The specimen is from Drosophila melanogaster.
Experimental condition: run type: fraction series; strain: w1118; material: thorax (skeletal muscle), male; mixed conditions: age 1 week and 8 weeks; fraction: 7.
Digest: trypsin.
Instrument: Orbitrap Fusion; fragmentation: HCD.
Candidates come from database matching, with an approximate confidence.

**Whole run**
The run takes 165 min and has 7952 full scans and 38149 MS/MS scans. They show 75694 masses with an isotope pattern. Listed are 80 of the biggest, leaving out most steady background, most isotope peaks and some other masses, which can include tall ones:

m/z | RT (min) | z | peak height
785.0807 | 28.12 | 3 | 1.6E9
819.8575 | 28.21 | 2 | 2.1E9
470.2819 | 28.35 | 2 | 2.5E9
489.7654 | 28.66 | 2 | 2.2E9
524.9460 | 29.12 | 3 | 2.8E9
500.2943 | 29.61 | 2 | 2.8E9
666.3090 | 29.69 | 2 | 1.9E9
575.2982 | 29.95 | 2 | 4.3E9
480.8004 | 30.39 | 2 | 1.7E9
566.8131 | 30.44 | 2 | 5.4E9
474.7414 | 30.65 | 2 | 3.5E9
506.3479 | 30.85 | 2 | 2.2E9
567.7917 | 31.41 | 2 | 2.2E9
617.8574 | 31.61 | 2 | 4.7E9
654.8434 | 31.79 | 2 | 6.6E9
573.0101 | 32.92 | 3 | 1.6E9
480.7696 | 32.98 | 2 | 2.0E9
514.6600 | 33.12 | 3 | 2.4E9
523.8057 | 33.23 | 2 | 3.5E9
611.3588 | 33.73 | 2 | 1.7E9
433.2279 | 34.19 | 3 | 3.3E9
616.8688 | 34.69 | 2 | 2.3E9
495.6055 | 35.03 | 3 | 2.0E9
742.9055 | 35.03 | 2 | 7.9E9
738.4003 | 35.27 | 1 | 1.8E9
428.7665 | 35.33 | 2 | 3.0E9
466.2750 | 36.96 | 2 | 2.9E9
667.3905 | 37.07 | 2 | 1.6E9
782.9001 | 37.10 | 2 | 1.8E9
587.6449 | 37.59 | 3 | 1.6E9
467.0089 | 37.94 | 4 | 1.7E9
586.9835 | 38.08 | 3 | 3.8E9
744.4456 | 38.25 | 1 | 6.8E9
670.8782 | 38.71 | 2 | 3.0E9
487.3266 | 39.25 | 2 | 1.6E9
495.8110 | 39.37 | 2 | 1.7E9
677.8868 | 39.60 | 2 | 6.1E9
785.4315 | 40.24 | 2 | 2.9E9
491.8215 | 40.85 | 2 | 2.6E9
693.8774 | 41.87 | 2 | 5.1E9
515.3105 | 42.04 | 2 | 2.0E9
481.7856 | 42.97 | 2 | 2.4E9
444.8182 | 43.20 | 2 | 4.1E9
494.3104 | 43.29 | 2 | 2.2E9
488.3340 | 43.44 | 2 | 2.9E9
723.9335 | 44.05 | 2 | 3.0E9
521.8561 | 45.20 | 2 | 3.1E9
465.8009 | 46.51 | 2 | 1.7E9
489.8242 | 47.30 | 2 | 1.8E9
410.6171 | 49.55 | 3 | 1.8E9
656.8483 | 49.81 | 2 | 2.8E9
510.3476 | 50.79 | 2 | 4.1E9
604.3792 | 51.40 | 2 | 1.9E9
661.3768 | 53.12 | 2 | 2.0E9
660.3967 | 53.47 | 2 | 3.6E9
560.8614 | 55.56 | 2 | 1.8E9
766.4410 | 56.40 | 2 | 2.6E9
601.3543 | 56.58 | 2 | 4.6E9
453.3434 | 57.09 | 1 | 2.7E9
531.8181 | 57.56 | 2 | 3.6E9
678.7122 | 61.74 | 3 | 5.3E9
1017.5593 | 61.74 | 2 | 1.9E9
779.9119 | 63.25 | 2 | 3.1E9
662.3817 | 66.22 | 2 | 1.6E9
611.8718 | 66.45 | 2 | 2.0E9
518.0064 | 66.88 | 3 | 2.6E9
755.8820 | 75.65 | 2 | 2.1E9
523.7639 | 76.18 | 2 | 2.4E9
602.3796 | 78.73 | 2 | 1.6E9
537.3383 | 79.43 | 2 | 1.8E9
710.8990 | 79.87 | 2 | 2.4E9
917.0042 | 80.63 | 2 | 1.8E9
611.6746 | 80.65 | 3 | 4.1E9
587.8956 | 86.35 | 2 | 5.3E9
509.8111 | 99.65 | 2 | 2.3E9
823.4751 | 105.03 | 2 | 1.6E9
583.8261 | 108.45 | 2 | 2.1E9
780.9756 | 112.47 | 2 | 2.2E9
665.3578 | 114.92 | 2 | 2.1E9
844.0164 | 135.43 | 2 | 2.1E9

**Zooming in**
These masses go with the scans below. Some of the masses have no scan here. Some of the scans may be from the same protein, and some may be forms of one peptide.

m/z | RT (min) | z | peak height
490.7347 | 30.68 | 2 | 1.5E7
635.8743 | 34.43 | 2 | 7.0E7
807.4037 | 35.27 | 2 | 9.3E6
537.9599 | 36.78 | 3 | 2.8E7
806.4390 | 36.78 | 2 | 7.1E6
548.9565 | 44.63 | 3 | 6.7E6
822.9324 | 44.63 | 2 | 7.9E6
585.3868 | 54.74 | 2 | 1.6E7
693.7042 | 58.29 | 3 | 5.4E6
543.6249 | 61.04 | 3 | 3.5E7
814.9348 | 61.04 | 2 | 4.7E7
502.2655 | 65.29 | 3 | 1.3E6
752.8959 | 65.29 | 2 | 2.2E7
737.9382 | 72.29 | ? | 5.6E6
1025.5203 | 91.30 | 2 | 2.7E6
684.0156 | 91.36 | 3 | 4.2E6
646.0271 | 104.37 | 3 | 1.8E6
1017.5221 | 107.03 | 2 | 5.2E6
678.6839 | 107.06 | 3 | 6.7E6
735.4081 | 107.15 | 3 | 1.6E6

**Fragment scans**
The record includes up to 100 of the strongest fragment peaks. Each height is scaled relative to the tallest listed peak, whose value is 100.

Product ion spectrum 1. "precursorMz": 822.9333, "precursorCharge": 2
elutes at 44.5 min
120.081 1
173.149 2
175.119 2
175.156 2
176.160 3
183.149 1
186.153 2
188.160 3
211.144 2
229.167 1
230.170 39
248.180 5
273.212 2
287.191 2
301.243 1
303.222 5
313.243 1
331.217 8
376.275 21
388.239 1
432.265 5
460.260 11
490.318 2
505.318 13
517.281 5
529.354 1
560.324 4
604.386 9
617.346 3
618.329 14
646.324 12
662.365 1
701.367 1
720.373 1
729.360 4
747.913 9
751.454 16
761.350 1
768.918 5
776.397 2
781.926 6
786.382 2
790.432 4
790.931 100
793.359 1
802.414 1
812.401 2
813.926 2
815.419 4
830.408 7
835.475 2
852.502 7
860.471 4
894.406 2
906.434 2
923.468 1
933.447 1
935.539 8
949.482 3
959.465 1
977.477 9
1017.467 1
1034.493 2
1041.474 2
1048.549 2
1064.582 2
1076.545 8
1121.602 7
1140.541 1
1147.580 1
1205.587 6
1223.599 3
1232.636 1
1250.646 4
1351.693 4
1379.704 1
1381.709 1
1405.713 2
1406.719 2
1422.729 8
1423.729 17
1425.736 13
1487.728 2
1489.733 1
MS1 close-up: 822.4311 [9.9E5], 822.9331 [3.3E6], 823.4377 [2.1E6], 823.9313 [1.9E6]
Annotation: y1+ +K[TMT6plex] (376.275) | y2+ +E (505.318) | y3+ +V (604.386) | y4+ +F (751.454) | y5+ +T (852.502) | b1+ +[TMT6plex]-T (331.217) | b2+ +E (460.260) | b3+ +G (517.281) | b4+ +E (646.324) | b5+ +M[Oxidation] (793.359) | b6+ +T (894.406) | b7+ +F (1041.474) | b8+ +V (1140.541) | y5-NH3+ (835.475) | y6-CH4SO+ (935.539) | y7-CH4SO+ (1064.582) | y8-CH4SO+ (1121.602) | y9-CH4SO+ (1250.646) | b5-CH4SO+ (729.360) | b6-CH4SO+ (830.408) | b7-CH4SO+ (977.477) | b8-CH4SO+ (1076.545) | b9-CH4SO+ (1205.587) | a1+ (303.222) | a2+ (432.265) | a4+ (618.329) | prec-CH4SO++ (790.931) | prec-H2O++ (813.926) | imm F (120.081) | tag ion (230.170)
Interpretation: [TMT6plex]-TEGEM[Oxidation]TFVEK[TMT6plex], almost certain, 99%
Protein: SAXO downstream of blistered (Sdb, A1Z9M5)

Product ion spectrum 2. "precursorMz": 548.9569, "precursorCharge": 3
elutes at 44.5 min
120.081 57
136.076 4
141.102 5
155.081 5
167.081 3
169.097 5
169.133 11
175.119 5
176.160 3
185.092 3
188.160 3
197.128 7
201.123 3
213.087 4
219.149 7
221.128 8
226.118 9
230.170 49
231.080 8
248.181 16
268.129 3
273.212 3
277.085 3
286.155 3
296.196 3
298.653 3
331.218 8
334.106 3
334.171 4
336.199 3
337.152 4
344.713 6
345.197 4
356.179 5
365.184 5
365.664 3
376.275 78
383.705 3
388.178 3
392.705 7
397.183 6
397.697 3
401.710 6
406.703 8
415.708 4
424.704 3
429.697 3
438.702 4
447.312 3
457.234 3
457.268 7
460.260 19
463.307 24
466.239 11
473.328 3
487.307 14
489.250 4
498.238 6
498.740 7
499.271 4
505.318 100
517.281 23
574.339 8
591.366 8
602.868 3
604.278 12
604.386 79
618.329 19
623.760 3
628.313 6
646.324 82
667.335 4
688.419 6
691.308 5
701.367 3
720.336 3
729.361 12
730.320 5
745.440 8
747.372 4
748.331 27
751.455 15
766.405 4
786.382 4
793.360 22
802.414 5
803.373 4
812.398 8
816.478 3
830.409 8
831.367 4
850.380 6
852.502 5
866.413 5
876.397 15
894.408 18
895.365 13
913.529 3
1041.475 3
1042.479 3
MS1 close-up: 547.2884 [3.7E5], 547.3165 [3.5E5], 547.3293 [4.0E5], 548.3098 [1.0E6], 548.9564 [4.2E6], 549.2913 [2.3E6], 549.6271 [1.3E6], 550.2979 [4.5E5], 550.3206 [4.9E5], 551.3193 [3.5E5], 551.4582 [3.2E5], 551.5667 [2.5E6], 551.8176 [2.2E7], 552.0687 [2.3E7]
Same neutral mass as scan 1, at another charge and at about the same time. The peaks in common include scan 1's b5+, b6+, b7+, y1+, y2+, y3+, y4+ and y5+.
Annotation: y1+ +K[TMT6plex] (376.275) | y2+ +E (505.318) | y3+ +V (604.386) | y4+ +F (751.455) | y5+ +T (852.502) | b1+ +[TMT6plex]-T (331.218) | b2+ +E (460.260) | b3+ +G (517.281) | b4+ +E (646.324) | b5+ +M[Oxidation] (793.360) | b6+ +T (894.408) | b7+ +F (1041.475) | y2-H2O+ (487.307) | b3-H2O+ (499.271) | b4-H2O+ (628.313) | b5-CH4SO+ (729.361) | b6-CH4SO+ (830.409) | b6-H2O+ (876.397) | a4+ (618.329) | a6+ (866.413) | int. EM[Oxidation] (277.085) | int. GEM[Oxidation] (334.106) | imm F (120.081) | tag ion (230.170) | b7+ isotope (1042.479)
Interpretation: [TMT6plex]-TEGEM[Oxidation]TFVEK[TMT6plex], almost certain, 99%
Protein: SAXO downstream of blistered (Sdb, A1Z9M5)

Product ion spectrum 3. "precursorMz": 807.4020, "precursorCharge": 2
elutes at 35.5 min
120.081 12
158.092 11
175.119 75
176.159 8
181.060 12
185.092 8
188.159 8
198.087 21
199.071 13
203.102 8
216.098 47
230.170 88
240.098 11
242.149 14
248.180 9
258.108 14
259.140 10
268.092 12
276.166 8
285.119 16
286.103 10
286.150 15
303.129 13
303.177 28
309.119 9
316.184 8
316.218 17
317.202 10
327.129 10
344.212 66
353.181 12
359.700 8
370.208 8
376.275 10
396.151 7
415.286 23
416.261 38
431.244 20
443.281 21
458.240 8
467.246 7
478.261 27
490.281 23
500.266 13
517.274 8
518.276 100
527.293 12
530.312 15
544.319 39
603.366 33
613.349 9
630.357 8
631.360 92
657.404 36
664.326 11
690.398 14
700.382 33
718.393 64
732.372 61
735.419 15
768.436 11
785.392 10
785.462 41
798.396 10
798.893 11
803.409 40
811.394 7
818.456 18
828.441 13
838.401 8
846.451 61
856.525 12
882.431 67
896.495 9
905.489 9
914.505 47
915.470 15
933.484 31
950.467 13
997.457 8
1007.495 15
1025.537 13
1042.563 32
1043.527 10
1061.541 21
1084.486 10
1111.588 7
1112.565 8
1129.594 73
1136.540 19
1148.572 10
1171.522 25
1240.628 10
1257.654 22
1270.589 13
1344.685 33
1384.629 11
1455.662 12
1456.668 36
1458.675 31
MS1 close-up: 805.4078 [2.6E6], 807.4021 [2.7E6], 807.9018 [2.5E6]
Annotation: y1+ +R (175.119) | y2+ +T (276.166) | y4+ +TT (478.261) | y6+ +GE (664.326) | y7+ +F (811.394) | y8+ +A (882.431) | y9+ +D (997.457) | y10+ +S (1084.486) | y11+ +S (1171.522) | y12+ +V (1270.589) | b1+ +[TMT6plex]-N (344.212) | b2+ +V (443.281) | b3+ +S (530.312) | b5+ +SD (732.372) | b6+ +A (803.409) | b8+ +FG (1007.495) | b9+ +E (1136.540) | y1-NH3+ (158.092) | y2-NH3+ (259.140) | b6-H2O+ (785.392) | a1+ (316.218) | a2+ (415.286) | prec-H2O++ (798.396) | prec-NH3++ (798.893) | imm F (120.081) | tag ion (230.170)
Interpretation: [TMT6plex]-NVSSDAFGETTTR, almost certain, 99%
Protein: SAXO downstream of blistered (Sdb, A1Z9M5)

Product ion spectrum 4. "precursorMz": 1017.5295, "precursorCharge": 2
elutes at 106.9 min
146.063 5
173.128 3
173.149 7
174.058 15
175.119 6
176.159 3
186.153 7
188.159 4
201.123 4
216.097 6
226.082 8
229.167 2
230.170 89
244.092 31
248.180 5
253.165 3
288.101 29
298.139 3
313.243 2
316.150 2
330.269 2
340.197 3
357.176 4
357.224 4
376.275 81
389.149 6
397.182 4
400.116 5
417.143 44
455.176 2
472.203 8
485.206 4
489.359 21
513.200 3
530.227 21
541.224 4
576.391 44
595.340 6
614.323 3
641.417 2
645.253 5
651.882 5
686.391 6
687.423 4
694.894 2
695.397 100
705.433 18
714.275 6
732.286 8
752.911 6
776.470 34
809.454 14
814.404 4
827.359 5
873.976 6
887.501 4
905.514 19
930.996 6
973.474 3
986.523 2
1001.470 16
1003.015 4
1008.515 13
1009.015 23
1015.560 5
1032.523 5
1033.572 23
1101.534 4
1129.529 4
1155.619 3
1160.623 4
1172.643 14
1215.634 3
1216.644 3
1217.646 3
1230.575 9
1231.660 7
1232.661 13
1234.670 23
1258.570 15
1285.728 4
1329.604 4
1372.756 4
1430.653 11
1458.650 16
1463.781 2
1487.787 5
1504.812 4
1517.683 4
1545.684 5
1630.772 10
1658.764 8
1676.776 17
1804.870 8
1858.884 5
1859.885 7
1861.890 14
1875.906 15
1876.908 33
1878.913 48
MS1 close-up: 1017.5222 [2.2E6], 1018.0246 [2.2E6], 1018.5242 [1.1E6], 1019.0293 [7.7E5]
Annotation: y1+ +K[TMT6plex] (376.275) | y2+ +L (489.359) | y3+ +S (576.391) | y4+ +E (705.433) | y5+ +A (776.470) | y6+ +E (905.514) | y7+ +Q (1033.572) | y8++ +R (595.340) | y9++ +L (651.882) | y10++ +S (695.397) | y11+ +D (1504.812) | y11++ (752.911) | y12++ +L (809.454) | y13++ +E (873.976) | y14++ +N (930.996) | b1+ +[Acetyl]-M (174.058) | b2+ +N (288.101) | b3+ +E (417.143) | b4+ +L (530.227) | b5+ +D (645.253) | b6+ +S (732.286) | b8+ +LR (1001.470) | b9+ +Q (1129.529) | b10+ +E (1258.570) | b11+ +A (1329.604) | b12+ +E (1458.650) | b13+ +S (1545.684) | b14+ +L (1658.764) | y4-H2O+ (687.423) | y6-H2O+ (887.501) | y7-H2O+ (1015.560) | y8-NH3+ (1172.643) | y9-NH3+ (1285.728) | y10-NH3+ (1372.756) | y10-H2O++ (686.391) | y11-NH3+ (1487.787) | b3-NH3+ (400.116) | b4-NH3+ (513.200) | b6-H2O+ (714.275) | b7-H2O+ (827.359) | a1+ (146.063) | a3+ (389.149) | a8+ (973.474) | a9+ (1101.534) | a10+ (1230.575) | a12+ (1430.653) | a13+ (1517.683) | a14+ (1630.772) | prec-H2O++ (1008.515) | prec-NH3++ (1009.015) | int. SL-CO (173.128) | int. SL (201.123) | int. NE-CO (216.097) | int. NE-H2O (226.082) | int. NE (244.092) | int. LDS-H2O (298.139) | int. LDS (316.150) | int. NEL (357.176) | int. SLR (357.224) | int. NELD (472.203) | tag ion (230.170)
Interpretation: [Acetyl]-MNELDSLRQEAESLK[TMT6plex], highly likely, 90%
Protein: Guanine nucleotide-binding protein subunit beta-1 (Gbeta13F, P26308)

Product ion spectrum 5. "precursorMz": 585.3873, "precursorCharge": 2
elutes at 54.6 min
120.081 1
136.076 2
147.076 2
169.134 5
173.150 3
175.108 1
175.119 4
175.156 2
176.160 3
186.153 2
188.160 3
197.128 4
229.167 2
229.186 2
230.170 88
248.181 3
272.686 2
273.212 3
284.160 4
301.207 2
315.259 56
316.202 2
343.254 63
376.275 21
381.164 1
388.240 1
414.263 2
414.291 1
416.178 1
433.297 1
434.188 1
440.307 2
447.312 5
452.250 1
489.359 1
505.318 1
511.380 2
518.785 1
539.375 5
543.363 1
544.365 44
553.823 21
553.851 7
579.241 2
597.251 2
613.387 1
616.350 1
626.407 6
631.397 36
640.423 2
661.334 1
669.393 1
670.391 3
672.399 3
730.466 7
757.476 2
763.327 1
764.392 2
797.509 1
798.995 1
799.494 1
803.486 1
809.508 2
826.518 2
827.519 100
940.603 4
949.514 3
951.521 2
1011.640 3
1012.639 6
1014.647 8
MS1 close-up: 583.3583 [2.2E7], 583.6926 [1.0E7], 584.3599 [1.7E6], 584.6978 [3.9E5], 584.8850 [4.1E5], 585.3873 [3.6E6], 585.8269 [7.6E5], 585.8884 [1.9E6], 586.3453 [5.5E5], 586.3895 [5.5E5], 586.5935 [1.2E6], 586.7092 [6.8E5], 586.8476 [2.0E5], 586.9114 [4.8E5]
Annotation: y1+ +K[TMT6plex] (376.275) | y2+ +A (447.312) | y3+ +P (544.365) | y4+ +S (631.397) | y4++ (316.202) | y5+ +V (730.466) | y6+ +P (827.519) | y6++ (414.263) | b1+ +[TMT6plex]-I (343.254) | b2+ +P (440.307) | b3+ +V (539.375) | b4+ +S (626.407) | y4-H2O+ (613.387) | y6-H2O+ (809.508) | a1+ (315.259) | a3+ (511.380) | int. PV-CO (169.134) | int. PV (197.128) | int. PVS (284.160) | int. PVSPA (452.250) | tag ion (230.170)
Interpretation: [TMT6plex]-IPVSPAK[TMT6plex], highly likely, 95%
Protein: GTPase-activating protein skywalker (sky, Q9VIH7)

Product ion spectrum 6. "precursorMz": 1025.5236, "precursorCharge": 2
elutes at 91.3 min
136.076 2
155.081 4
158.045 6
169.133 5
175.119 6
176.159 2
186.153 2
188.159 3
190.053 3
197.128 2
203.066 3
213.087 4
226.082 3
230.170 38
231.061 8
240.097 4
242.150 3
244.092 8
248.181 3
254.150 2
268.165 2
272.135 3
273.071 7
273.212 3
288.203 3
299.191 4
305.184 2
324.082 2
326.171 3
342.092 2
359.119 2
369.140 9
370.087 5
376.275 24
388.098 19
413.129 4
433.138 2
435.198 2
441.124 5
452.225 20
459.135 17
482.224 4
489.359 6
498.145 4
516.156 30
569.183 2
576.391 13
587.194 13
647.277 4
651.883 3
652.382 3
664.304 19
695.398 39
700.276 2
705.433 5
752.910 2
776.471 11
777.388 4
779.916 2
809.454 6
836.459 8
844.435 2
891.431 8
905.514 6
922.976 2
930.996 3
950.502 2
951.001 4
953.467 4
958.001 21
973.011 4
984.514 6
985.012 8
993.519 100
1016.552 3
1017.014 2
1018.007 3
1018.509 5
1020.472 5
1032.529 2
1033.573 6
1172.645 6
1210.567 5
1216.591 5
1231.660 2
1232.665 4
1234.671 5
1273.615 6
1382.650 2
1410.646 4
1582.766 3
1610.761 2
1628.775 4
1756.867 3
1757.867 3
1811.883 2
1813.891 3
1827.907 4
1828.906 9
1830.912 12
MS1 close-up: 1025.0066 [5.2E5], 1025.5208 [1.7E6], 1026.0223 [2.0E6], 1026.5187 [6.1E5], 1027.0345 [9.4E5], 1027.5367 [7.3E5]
Relative to scan 4, the neutral mass is about 15.99 Da heavier. Shared peaks include that scan's y5+, y6+, y7+, y9++, y10++, y11++, y12++ and y14++. Moved by the same mass: scan 4's b1+ to 190.053, b3+ to 433.138.
Annotation: y1+ +K[TMT6plex] (376.275) | y2+ +L (489.359) | y3+ +S (576.391) | y4+ +E (705.433) | y5+ +A (776.471) | y6+ +E (905.514) | y7+ +Q (1033.573) | y9++ +LR (651.883) | y10++ +S (695.398) | y11++ +D (752.910) | y12++ +L (809.454) | y14++ +NE (930.996) | b1+ +[Acetyl]-M[Oxidation] (190.053) | b3+ +NE (433.138) | y7-NH3+ (1016.552) | y8-NH3+ (1172.645) | b2-CH4SO+ (240.097) | b3-CH4SO+ (369.140) | b4-CH4SO+ (482.224) | b8-CH4SO+ (953.467) | b10-CH4SO+ (1210.567) | b11-H2O++ (664.304) | b12-CH4SO+ (1410.646) | b14-CH4SO+ (1610.761) | prec-CH4SO++ (993.519) | prec-NH3++ (1017.014) | tag ion (230.170) | y9++ isotope (652.382)
Interpretation: [Acetyl]-M[Oxidation]NELDSLRQEAESLK[TMT6plex], almost certain, 99%
Protein: Guanine nucleotide-binding protein subunit beta-1 (Gbeta13F, P26308)

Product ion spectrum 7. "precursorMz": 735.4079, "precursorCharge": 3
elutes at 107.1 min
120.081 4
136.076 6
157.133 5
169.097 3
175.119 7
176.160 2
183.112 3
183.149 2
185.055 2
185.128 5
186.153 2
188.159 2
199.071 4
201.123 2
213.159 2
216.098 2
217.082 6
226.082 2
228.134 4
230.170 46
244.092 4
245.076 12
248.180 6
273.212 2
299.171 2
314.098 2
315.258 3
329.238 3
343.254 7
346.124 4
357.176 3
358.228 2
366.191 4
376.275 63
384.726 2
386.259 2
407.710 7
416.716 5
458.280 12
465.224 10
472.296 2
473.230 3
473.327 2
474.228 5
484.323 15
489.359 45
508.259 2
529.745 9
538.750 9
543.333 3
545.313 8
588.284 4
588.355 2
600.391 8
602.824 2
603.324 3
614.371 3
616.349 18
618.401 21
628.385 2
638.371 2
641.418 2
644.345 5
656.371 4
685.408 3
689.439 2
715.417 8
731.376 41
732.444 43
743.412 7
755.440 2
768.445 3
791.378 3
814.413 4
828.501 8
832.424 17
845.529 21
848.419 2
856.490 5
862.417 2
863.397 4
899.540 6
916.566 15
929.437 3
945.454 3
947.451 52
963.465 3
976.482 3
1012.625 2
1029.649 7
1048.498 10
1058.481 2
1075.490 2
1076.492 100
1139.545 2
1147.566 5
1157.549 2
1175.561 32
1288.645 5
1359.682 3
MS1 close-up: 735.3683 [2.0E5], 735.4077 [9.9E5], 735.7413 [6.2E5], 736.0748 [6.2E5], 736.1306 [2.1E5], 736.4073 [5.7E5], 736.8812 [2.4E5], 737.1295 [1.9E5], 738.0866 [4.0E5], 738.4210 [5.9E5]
Annotation: y1+ +K[TMT6plex] (376.275) | y2+ +L (489.359) | y3+ +E (618.401) | y4+ +N (732.444) | y5+ +L (845.529) | y6+ +A (916.566) | y7+ +L (1029.649) | b1+ +[TMT6plex]-L (343.254) | b2+ +D (458.280) | b3+ +S (545.313) | b4+ +A (616.349) | b5+ +D (731.376) | b6+ +T (832.424) | b7+ +D (947.451) | b8+ +E (1076.492) | b9+ +V (1175.561) | b10+ +L (1288.645) | b11+ +A (1359.682) | y3-H2O+ (600.391) | y4-NH3+ (715.417) | y5-NH3+ (828.501) | y6-NH3+ (899.540) | y7-NH3+ (1012.625) | b6-H2O+ (814.413) | b7-H2O+ (929.437) | b8-H2O+ (1058.481) | b9-H2O+ (1157.549) | a1+ (315.258) | a4+ (588.355) | a8+ (1048.498) | a9+ (1147.566) | int. LA-CO (157.133) | int. LA (185.128) | int. DT-H2O (199.071) | int. VL (213.159) | int. NE-CO (216.098) | int. DT (217.082) | int. NE-H2O (226.082) | int. LN (228.134) | int. NE (244.092) | int. DE (245.076) | int. ALN (299.171) | int. TDE (346.124) | int. LNE (357.176) | tag ion (230.170)
Interpretation: [TMT6plex]-LDSADTDEVLALNELK[TMT6plex], almost certain, 99%
Protein: Rho-type guanine nucleotide exchange factor, isoform F (RtGEF, A8DZ19)

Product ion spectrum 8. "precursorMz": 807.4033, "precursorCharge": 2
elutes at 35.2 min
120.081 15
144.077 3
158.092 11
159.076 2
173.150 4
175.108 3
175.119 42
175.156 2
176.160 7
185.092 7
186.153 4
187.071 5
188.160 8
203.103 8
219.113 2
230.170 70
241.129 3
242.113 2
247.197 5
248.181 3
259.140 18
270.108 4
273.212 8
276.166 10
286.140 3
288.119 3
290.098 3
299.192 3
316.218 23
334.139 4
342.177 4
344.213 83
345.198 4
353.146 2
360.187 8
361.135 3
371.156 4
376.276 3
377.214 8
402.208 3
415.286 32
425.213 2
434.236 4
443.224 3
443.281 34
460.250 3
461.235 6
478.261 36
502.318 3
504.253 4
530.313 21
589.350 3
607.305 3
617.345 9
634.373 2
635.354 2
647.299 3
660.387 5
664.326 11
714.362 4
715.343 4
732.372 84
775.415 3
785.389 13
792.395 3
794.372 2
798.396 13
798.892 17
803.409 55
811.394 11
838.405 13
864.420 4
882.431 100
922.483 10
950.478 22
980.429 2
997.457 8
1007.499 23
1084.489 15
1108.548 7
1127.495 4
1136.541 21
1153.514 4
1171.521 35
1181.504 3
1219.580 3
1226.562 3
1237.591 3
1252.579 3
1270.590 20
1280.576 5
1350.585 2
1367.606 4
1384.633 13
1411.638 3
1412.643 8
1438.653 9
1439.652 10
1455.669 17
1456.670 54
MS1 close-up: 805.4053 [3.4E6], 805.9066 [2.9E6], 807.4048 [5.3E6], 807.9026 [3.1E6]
Same precursor as scan 3 and at about the same time. Shared peaks include that scan's y4+, y6+, y7+, y8+, y9+, y10+, y11+ and y12+.
Annotation: y1+ +R (175.119) | y2+ +T (276.166) | y3+ +T (377.214) | y4+ +T (478.261) | y5+ +E (607.305) | y6+ +G (664.326) | y7+ +F (811.394) | y8+ +A (882.431) | y9+ +D (997.457) | y10+ +S (1084.489) | y11+ +S (1171.521) | y12+ +V (1270.590) | b1+ +[TMT6plex]-N (344.213) | b2+ +V (443.281) | b3+ +S (530.313) | b4+ +S (617.345) | b5+ +D (732.372) | b6+ +A (803.409) | b7+ +F (950.478) | b8+ +G (1007.499) | b9+ +E (1136.541) | b10+ +T (1237.591) | y1-NH3+ (158.092) | y2-NH3+ (259.140) | y3-NH3+ (360.187) | y4-H2O+ (460.250) | y4-NH3+ (461.235) | y6-NH3+ (647.299) | y7-NH3+ (794.372) | y8-H2O+ (864.420) | y9-NH3+ (980.429) | y11-H2O+ (1153.514) | y12-H2O+ (1252.579) | b5-H2O+ (714.362) | b5-NH3+ (715.343) | b10-H2O+ (1219.580) | a1+ (316.218) | a2+ (415.286) | a3+ (502.318) | a4+ (589.350) | a6+ (775.415) | a7+ (922.483) | a9+ (1108.548) | prec-H2O++ (798.396) | prec-NH3++ (798.892) | int. DA-CO (159.076) | int. TT-CO (175.108) | int. TT-H2O (185.092) | int. DA (187.071) | int. TT (203.103) | int. AF (219.113) | int. GET-H2O (270.108) | int. GET (288.119) | int. SSD (290.098) | int. DAF (334.139) | int. SSDA (361.135) | imm F (120.081) | tag ion (230.170)
Interpretation: [TMT6plex]-NVSSDAFGETTTR, almost certain, 99%
Protein: SAXO downstream of blistered (Sdb, A1Z9M5)

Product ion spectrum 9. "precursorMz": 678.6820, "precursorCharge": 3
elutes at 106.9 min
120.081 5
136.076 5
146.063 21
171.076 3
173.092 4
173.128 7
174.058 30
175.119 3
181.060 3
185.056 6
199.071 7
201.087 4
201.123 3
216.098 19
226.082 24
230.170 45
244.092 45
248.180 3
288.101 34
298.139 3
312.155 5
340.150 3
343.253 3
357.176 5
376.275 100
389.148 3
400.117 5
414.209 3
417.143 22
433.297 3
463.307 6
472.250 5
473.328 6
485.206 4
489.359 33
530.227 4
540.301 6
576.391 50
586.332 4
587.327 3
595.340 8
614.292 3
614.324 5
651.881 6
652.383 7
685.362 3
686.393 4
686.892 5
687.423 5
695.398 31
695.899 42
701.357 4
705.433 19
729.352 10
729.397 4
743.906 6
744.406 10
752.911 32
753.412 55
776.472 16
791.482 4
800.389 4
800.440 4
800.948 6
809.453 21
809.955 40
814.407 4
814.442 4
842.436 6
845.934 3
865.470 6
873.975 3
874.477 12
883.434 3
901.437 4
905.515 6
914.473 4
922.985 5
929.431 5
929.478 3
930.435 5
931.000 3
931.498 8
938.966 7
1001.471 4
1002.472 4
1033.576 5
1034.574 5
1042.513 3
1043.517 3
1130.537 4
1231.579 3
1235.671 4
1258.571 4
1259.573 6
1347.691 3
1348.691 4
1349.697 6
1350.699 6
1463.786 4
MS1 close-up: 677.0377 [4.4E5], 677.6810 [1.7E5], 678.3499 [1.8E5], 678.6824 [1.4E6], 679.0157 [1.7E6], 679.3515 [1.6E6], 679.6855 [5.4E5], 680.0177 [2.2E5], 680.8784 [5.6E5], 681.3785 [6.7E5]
Same neutral mass as scan 4, at another charge and at about the same time. Recurring here: that scan's y7+, y8++, y9++, y10++, y11++, y12++, y13++ and y14++.
Annotation: y1+ +K[TMT6plex] (376.275) | y2+ +L (489.359) | y3+ +S (576.391) | y4+ +E (705.433) | y5+ +A (776.472) | y6+ +E (905.515) | y7+ +Q (1033.576) | y8++ +R (595.340) | y9++ +L (651.881) | y10++ +S (695.398) | y11++ +D (752.911) | y12++ +L (809.453) | y13++ +E (873.975) | y14++ +N (931.000) | b1+ +[Acetyl]-M (174.058) | b2+ +N (288.101) | b3+ +E (417.143) | b4+ +L (530.227) | b8+ (1001.471) | b10+ +QE (1258.571) | y4-H2O+ (687.423) | y8-H2O++ (586.332) | y10-H2O++ (686.393) | y11-H2O++ (743.906) | y12-H2O++ (800.440) | b3-NH3+ (400.117) | a1+ (146.063) | a3+ (389.148) | int. EA-CO (173.092) | int. SL-CO (173.128) | int. EA (201.087) | int. SL (201.123) | int. NE-CO (216.098) | int. NE-H2O (226.082) | int. NE (244.092) | int. NEL (357.176) | int. RQE (414.209) | int. DSLR (472.250) | tag ion (230.170) | y9++ isotope (652.383) | y10-H2O++ isotope (686.892) | y10++ isotope (695.899) | y11-H2O++ isotope (744.406) | y11++ isotope (753.412) | y12-H2O++ isotope (800.948) | y12++ isotope (809.955) | b8+ isotope (1002.472) | y7+ isotope (1034.574) | b10+ isotope (1259.573)
Interpretation: [Acetyl]-MNELDSLRQEAESLK[TMT6plex], almost certain, 99%
Protein: Guanine nucleotide-binding protein subunit beta-1 (Gbeta13F, P26308)

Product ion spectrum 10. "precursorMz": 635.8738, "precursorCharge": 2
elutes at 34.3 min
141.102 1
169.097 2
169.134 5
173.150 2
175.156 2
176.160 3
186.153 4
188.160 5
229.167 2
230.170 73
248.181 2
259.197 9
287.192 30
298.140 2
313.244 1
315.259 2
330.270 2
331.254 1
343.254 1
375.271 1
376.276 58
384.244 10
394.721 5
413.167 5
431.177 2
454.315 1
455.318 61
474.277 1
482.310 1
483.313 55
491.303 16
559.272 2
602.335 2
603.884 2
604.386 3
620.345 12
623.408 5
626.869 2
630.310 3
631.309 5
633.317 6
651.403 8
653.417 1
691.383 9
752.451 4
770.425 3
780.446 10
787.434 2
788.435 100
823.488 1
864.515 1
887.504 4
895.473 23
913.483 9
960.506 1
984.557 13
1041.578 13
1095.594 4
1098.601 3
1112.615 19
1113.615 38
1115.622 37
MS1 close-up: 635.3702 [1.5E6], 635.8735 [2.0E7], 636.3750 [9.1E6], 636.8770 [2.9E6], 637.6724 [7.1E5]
Annotation: y1+ +K[TMT6plex] (376.276) | y2+ +D (491.303) | y3+ +E (620.345) | y4+ +A (691.383) | y5+ +P (788.435) | y5++ (394.721) | y6+ +V (887.504) | y7+ +P (984.557) | b1+ +[TMT6plex]-G (287.192) | b2+ +P (384.244) | b3+ +V (483.313) | b5+ +PA (651.403) | b6+ +E (780.446) | b7+ +D (895.473) | y2-NH3+ (474.277) | y3-H2O+ (602.335) | y5-H2O+ (770.425) | a1+ (259.197) | a3+ (455.318) | a5+ (623.408) | a6+ (752.451) | prec-H2O++ (626.869) | int. PA-CO (141.102) | int. PA (169.097) | int. PAE (298.140) | int. PAED (413.167) | tag ion (230.170)
Interpretation: [TMT6plex]-GPVPAEDK[TMT6plex], almost certain, 99%
Protein: Transmembrane protein 120 homolog (CG32795, Q9U1M2)

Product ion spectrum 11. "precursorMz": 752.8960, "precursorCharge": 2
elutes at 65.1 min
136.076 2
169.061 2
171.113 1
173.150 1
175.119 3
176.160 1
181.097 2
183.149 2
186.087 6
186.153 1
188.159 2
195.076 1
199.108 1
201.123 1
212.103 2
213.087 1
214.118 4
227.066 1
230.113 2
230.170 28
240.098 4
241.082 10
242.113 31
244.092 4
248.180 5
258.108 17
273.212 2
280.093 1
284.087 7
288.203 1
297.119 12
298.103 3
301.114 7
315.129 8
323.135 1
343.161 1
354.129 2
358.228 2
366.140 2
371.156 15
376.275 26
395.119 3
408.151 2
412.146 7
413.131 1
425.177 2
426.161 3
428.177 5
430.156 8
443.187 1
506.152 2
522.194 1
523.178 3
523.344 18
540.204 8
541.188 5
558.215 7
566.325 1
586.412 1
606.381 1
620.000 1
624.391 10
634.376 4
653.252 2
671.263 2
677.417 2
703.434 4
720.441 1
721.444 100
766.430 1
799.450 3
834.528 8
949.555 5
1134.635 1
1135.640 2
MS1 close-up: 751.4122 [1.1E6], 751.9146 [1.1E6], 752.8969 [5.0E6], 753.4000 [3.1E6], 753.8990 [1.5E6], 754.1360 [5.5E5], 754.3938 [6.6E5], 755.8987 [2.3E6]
Annotation: y1+ +K[TMT6plex] (376.275) | y2+ +F (523.344) | y3+ +T (624.391) | y4+ +P (721.444) | y5+ +I (834.528) | y6+ +D (949.555) | y8+ +GQ (1134.635) | b2+ +[Acetyl]-AQ (242.113) | b3+ +E (371.156) | b4+ +G (428.177) | b6+ +QD (671.263) | y3-H2O+ (606.381) | y4-H2O+ (703.434) | b3-NH3+ (354.129) | b6-H2O+ (653.252) | a2+ (214.118) | a3+ (343.161) | int. PT-CO (171.113) | int. PT-H2O (181.097) | int. GQ (186.087) | int. PT (199.108) | int. QE-CO (230.113) | int. QE-H2O (240.098) | int. QD (244.092) | int. QE (258.108) | int. QEG-H2O (297.119) | int. GQD (301.114) | int. QEG (315.129) | int. EGQD (430.156) | int. QEGQ (443.187) | tag ion (230.170)
Interpretation: [Acetyl]-AQEGQDIPTFK[TMT6plex], almost certain, 99%
Protein: GTP-binding nuclear protein Ran (Ran, Q9VZ23)

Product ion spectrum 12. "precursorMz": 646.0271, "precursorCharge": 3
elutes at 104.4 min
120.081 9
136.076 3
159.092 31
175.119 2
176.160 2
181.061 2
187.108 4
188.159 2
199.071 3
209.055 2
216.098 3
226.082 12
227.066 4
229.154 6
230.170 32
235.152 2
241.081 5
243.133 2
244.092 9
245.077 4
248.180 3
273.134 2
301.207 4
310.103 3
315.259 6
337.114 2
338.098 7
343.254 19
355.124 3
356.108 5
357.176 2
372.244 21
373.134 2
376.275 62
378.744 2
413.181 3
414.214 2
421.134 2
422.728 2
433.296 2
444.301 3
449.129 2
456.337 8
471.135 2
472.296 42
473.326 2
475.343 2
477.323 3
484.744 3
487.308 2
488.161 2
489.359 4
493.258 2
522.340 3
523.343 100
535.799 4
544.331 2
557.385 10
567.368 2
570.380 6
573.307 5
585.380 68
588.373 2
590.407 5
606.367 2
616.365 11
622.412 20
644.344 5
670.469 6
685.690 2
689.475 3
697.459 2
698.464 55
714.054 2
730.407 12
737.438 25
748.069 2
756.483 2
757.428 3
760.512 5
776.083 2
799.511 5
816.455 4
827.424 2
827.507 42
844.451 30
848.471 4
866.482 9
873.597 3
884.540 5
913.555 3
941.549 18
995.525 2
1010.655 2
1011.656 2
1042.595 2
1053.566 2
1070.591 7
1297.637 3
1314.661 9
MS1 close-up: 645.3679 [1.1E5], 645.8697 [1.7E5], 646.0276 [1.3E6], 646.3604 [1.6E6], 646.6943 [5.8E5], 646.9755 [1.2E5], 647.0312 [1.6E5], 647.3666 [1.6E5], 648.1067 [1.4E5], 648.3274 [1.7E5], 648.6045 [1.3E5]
Annotation: y1+ +K[TMT6plex] (376.275) | y2+ +F (523.343) | y3+ +V (622.412) | y4+ +D (737.438) | y5+ +E (866.482) | y6+ +E (995.525) | b1+ +[TMT6plex]-I (343.254) | b2+ +E (472.296) | b3+ +I (585.380) | b4+ +I (698.464) | b5+ +E (827.507) | b6+ +N (941.549) | b7+ +E (1070.591) | b9+ +ED (1314.661) | y5-H2O+ (848.471) | b3-H2O+ (567.368) | b7-NH3+ (1053.566) | b9-NH3+ (1297.637) | a1+ (315.259) | a2+ (444.301) | a3+ (557.385) | a4+ (670.469) | a5+ (799.511) | a6+ (913.555) | a7+ (1042.595) | int. EN-CO (216.098) | int. EN-H2O (226.082) | int. ED-H2O (227.066) | int. EI (243.133) | int. EN (244.092) | int. ED (245.077) | int. ENE-H2O (355.124) | int. IEN (357.176) | int. ENE (373.134) | int. NEED (488.161) | imm F (120.081) | tag ion (230.170)
Interpretation: [TMT6plex]-IEIIENEEDVFK[TMT6plex], almost certain, 99%
Protein: D19B (D19B, O18387)

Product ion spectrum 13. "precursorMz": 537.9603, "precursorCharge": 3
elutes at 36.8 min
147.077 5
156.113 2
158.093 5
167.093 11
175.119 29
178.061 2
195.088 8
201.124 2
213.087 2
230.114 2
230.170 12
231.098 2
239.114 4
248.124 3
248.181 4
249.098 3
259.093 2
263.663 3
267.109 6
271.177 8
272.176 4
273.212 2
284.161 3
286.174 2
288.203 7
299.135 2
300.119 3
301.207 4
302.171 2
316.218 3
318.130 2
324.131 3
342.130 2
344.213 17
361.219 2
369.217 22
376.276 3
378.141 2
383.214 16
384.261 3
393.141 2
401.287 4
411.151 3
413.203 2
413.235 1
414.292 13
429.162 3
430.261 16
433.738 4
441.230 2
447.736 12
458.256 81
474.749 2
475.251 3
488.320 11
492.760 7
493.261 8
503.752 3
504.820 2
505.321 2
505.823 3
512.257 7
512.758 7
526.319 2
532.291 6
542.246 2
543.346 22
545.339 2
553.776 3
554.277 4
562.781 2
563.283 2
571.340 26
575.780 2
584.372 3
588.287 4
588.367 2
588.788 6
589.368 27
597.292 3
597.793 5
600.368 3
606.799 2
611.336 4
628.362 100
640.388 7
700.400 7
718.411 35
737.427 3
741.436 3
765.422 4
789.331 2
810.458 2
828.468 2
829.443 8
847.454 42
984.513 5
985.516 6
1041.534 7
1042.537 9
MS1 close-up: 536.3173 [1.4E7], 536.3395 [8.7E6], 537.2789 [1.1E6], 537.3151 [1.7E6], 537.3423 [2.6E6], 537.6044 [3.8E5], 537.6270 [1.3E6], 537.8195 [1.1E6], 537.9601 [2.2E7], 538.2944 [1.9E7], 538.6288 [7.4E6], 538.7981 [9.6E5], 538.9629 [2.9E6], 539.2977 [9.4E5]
Annotation: y1+ +R (175.119) | y2+ +L (288.203) | y3+ +L (401.287) | y4+ +S (488.320) | y5+ +T (589.368) | y6+ +E (718.411) | y7+ +E (847.454) | y8+ +H (984.513) | y8++ (492.760) | y9+ +G (1041.534) | b1+ +[TMT6plex]-N (344.213) | b2+ +N (458.256) | b3+ +I (571.340) | b4+ +G (628.362) | b5+ +H (765.422) | b5++ (383.214) | b6++ +E (447.736) | b7++ +E (512.257) | b8++ +T (562.781) | y1-NH3+ (158.093) | y2-NH3+ (271.177) | y3-NH3+ (384.261) | y6-H2O+ (700.400) | y7-H2O+ (829.443) | y9-NH3++ (512.758) | b2-NH3+ (441.230) | b4-NH3+ (611.336) | b8-H2O++ (553.776) | b9-H2O++ (597.292) | a1+ (316.218) | a2+ (430.261) | a3+ (543.346) | a4+ (600.368) | a5+ (737.427) | int. GH-CO (167.093) | int. GH (195.088) | int. SL (201.124) | int. ET-H2O (213.087) | int. ET (231.098) | int. HE-CO (239.114) | int. HE-H2O (249.098) | int. EE (259.093) | int. HE (267.109) | int. TSL-H2O (284.161) | int. ETS-H2O (300.119) | int. TSL (302.171) | int. ETS (318.130) | int. GHE (324.131) | tag ion (230.170) | y8++ isotope (493.261) | b8++ isotope (563.283) | y8+ isotope (985.516) | y9+ isotope (1042.537)
Interpretation: [TMT6plex]-NNIGHEETSLLR, almost certain, 99%
Protein: GH25466p (Dmel\CG7724, Q9VVE3)

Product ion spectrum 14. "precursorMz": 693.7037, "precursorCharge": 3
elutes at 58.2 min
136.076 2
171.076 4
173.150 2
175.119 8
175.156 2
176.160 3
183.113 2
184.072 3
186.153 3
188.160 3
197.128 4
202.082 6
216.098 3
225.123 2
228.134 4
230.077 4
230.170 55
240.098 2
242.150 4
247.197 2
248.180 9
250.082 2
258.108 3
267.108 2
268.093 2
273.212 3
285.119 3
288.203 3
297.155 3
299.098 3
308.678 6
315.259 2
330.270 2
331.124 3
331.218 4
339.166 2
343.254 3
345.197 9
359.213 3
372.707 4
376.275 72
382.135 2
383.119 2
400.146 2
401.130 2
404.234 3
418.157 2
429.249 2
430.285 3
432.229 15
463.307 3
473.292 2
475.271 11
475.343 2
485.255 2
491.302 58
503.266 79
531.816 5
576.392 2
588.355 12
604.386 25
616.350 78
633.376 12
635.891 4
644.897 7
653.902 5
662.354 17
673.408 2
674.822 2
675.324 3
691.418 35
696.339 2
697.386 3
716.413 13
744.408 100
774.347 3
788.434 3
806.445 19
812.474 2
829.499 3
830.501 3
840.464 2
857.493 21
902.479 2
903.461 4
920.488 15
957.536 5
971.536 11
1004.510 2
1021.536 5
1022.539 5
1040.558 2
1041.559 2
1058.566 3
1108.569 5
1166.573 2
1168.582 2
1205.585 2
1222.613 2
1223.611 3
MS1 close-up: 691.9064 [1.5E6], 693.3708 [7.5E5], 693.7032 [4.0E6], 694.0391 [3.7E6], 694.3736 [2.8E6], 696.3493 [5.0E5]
Annotation: y1+ +K[TMT6plex] (376.275) | y2+ +D (491.302) | y3+ +L (604.386) | y4+ +S (691.418) | y5+ +D (806.445) | y6+ +N (920.488) | y7+ +T (1021.536) | y8+ +S (1108.569) | y9+ +N (1222.613) | b1+ +[TMT6plex]-D (345.197) | b2+ +S (432.229) | b3+ +A (503.266) | b4+ +L (616.350) | b5+ +Q (744.408) | b6+ +L (857.493) | b7+ +N (971.536) | b8+ +S (1058.566) | y2-H2O+ (473.292) | y4-H2O+ (673.408) | y5-H2O+ (788.434) | y6-H2O+ (902.479) | y6-NH3+ (903.461) | y7-NH3+ (1004.510) | y9-NH3+ (1205.585) | b3-H2O+ (485.255) | b6-NH3+ (840.464) | b8-H2O+ (1040.558) | a2+ (404.234) | a3+ (475.271) | a4+ (588.355) | a5+ (716.413) | a6+ (829.499) | int. NS-H2O (184.072) | int. NS (202.082) | int. TN (216.098) | int. LN (228.134) | int. ND (230.077) | int. LQ (242.150) | int. TND (331.124) | int. STND (418.157) | tag ion (230.170) | a6+ isotope (830.501) | y7+ isotope (1022.539) | b8-H2O+ isotope (1041.559)
Interpretation: [TMT6plex]-DSALQLNSTNDSLDK[TMT6plex], almost certain, 99%
Protein: Tau-tubulin kinase homolog Asator (Asator, Q8IMC6)

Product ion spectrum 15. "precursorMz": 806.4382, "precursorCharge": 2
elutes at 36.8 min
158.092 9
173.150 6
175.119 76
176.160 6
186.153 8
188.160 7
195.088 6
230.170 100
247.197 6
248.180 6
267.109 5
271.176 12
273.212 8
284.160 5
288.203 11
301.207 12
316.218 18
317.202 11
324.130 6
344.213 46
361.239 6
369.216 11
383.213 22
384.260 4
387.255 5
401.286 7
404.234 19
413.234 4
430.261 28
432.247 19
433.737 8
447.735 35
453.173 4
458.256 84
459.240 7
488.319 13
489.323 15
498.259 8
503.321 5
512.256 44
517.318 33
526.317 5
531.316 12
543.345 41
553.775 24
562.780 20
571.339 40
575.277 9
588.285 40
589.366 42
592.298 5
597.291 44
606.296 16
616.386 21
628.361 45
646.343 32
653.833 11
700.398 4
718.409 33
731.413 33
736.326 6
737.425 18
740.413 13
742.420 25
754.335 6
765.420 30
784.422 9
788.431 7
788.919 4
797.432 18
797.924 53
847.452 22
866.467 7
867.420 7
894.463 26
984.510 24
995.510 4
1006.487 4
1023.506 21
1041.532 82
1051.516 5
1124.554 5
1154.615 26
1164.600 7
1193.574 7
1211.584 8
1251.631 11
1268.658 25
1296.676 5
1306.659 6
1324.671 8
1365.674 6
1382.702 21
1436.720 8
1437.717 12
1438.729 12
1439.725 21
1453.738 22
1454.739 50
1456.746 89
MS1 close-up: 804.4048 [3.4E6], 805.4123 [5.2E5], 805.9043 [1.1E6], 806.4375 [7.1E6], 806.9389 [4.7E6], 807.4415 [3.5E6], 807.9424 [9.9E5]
Same neutral mass as scan 13, at another charge and at about the same time. The peaks in common include that scan's y2+, y3+, y4+, y5+, y6+, y7+, y8+ and y9+.
Annotation: y1+ +R (175.119) | y2+ +L (288.203) | y3+ +L (401.286) | y4+ +S (488.319) | y5+ +T (589.366) | y6+ +E (718.409) | y7+ +E (847.452) | y8+ +H (984.510) | y9+ +G (1041.532) | y10+ +I (1154.615) | y11+ +N (1268.658) | b1+ +[TMT6plex]-N (344.213) | b2+ +N (458.256) | b3+ +I (571.339) | b4+ +G (628.361) | b5+ +H (765.420) | b6+ +E (894.463) | b6++ (447.735) | b7+ +E (1023.506) | b7++ (512.256) | b8+ +T (1124.554) | b8++ (562.780) | b9+ +S (1211.584) | b9++ (606.296) | b10+ +L (1324.671) | y1-NH3+ (158.092) | y2-NH3+ (271.176) | y3-NH3+ (384.260) | y6-H2O+ (700.398) | y11-NH3+ (1251.631) | b7-NH3+ (1006.487) | b8-H2O++ (553.775) | b9-H2O+ (1193.574) | b9-H2O++ (597.291) | b10-H2O+ (1306.659) | b10-H2O++ (653.833) | a1+ (316.218) | a2+ (430.261) | a3+ (543.345) | a5+ (737.425) | a6+ (866.467) | a7+ (995.510) | a10+ (1296.676) | prec-H2O++ (797.432) | prec-NH3++ (797.924) | int. GH (195.088) | int. HE (267.109) | int. GHE (324.130) | int. GHEE (453.173) | tag ion (230.170)
Interpretation: [TMT6plex]-NNIGHEETSLLR, almost certain, 99%
Protein: GH25466p (Dmel\CG7724, Q9VVE3)

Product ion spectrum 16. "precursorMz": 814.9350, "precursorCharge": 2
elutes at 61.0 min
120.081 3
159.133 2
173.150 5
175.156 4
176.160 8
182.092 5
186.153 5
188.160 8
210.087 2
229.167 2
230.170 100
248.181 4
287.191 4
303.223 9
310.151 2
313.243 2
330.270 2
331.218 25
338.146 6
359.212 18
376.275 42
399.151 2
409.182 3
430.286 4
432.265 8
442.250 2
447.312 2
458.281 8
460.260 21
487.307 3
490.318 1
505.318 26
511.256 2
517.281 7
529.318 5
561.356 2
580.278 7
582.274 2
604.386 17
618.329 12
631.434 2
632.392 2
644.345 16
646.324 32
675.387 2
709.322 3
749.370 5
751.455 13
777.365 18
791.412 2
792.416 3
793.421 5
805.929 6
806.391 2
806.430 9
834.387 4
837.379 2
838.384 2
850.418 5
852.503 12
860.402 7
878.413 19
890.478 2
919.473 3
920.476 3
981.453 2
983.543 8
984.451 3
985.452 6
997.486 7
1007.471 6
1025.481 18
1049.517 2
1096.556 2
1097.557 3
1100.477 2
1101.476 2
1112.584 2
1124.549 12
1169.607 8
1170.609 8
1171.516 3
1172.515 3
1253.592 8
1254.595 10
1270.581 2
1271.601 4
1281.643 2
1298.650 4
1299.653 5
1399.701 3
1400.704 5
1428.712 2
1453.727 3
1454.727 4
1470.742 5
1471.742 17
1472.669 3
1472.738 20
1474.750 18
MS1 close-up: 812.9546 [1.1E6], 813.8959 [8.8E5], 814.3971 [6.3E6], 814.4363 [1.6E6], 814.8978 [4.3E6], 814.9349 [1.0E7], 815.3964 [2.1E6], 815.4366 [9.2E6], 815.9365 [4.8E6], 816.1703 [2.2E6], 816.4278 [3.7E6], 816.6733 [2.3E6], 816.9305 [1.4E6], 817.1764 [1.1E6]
Against scan 2, the neutral mass is about 15.99 Da lighter. Recurring here: that scan's b2+, b3+, b4+, y1+, y2+, y3+, y4+ and y5+. Shifted by that mass: that scan's b5+ to 777.365, b6+ to 878.413, b7+ to 1025.481.
Annotation: y1+ +K[TMT6plex] (376.275) | y2+ +E (505.318) | y3+ +V (604.386) | y4+ +F (751.455) | y5+ +T (852.503) | y6+ +M (983.543) | y7+ +E (1112.584) | y8+ +G (1169.607) | y9+ +E (1298.650) | b1+ +[TMT6plex]-T (331.218) | b2+ +E (460.260) | b3+ +G (517.281) | b4+ +E (646.324) | b5+ +M (777.365) | b6+ +T (878.413) | b7+ +F (1025.481) | b8+ +V (1124.549) | b9+ +E (1253.592) | y2-H2O+ (487.307) | b2-H2O+ (442.250) | b6-H2O+ (860.402) | b7-H2O+ (1007.471) | a1+ (303.223) | a2+ (432.265) | a4+ (618.329) | a5+ (749.370) | a6+ (850.418) | a7+ (997.486) | a8+ (1096.556) | prec-H2O++ (805.929) | imm F (120.081) | tag ion (230.170) | prec-H2O++ isotope (806.430) | a8+ isotope (1097.557) | y8+ isotope (1170.609) | b9+ isotope (1254.595) | y9+ isotope (1299.653)
Interpretation: [TMT6plex]-TEGEMTFVEK[TMT6plex], almost certain, 99%
Protein: SAXO downstream of blistered (Sdb, A1Z9M5)

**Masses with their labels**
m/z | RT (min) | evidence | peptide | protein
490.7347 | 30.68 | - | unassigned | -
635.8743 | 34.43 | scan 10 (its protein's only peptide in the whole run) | [TMT6plex]-GPVPAEDK[TMT6plex] | CG32795 (rests on one peptide)
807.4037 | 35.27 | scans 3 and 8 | [TMT6plex]-NVSSDAFGETTTR | Sdb
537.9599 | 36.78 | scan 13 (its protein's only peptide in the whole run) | [TMT6plex]-NNIGHEETSLLR | GH25466p (Q9VVE3) (rests on one peptide)
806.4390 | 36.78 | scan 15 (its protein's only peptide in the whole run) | [TMT6plex]-NNIGHEETSLLR | GH25466p (Q9VVE3) (rests on one peptide)
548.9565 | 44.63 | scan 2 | [TMT6plex]-TEGEM[Oxidation]TFVEK[TMT6plex] | Sdb
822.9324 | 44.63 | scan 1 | [TMT6plex]-TEGEM[Oxidation]TFVEK[TMT6plex] | Sdb
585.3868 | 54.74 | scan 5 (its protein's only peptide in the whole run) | [TMT6plex]-IPVSPAK[TMT6plex] | sky (rests on one peptide)
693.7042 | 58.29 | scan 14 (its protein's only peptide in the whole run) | [TMT6plex]-DSALQLNSTNDSLDK[TMT6plex] | Asator (rests on one peptide)
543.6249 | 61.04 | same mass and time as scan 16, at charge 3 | [TMT6plex]-TEGEMTFVEK[TMT6plex] | Sdb
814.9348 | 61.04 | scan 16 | [TMT6plex]-TEGEMTFVEK[TMT6plex] | Sdb
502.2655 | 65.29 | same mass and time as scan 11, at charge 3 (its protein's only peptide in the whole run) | [Acetyl]-AQEGQDIPTFK[TMT6plex] | Ran (rests on one peptide)
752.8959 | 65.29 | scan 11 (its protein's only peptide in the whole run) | [Acetyl]-AQEGQDIPTFK[TMT6plex] | Ran (rests on one peptide)
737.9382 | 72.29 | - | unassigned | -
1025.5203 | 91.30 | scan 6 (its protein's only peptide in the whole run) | [Acetyl]-M[Oxidation]NELDSLRQEAESLK[TMT6plex] | Gbeta13F (rests on one peptide)
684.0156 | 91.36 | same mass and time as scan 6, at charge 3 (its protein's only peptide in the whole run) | [Acetyl]-M[Oxidation]NELDSLRQEAESLK[TMT6plex] | Gbeta13F (rests on one peptide)
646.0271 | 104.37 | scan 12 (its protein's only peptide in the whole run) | [TMT6plex]-IEIIENEEDVFK[TMT6plex] | D19B (rests on one peptide)
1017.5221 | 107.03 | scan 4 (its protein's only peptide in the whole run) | [Acetyl]-MNELDSLRQEAESLK[TMT6plex] | Gbeta13F (rests on one peptide)
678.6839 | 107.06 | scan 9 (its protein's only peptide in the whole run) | [Acetyl]-MNELDSLRQEAESLK[TMT6plex] | Gbeta13F (rests on one peptide)
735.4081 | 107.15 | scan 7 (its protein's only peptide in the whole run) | [TMT6plex]-LDSADTDEVLALNELK[TMT6plex] | RtGEF (rests on one peptide)

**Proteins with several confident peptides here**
- Scans 1, 2, 3, 8 and 16: 2 peptides of SAXO downstream of blistered (Sdb, A1Z9M5). These scans cover residues 718-727 and 3696-3708 of its 4012 residues.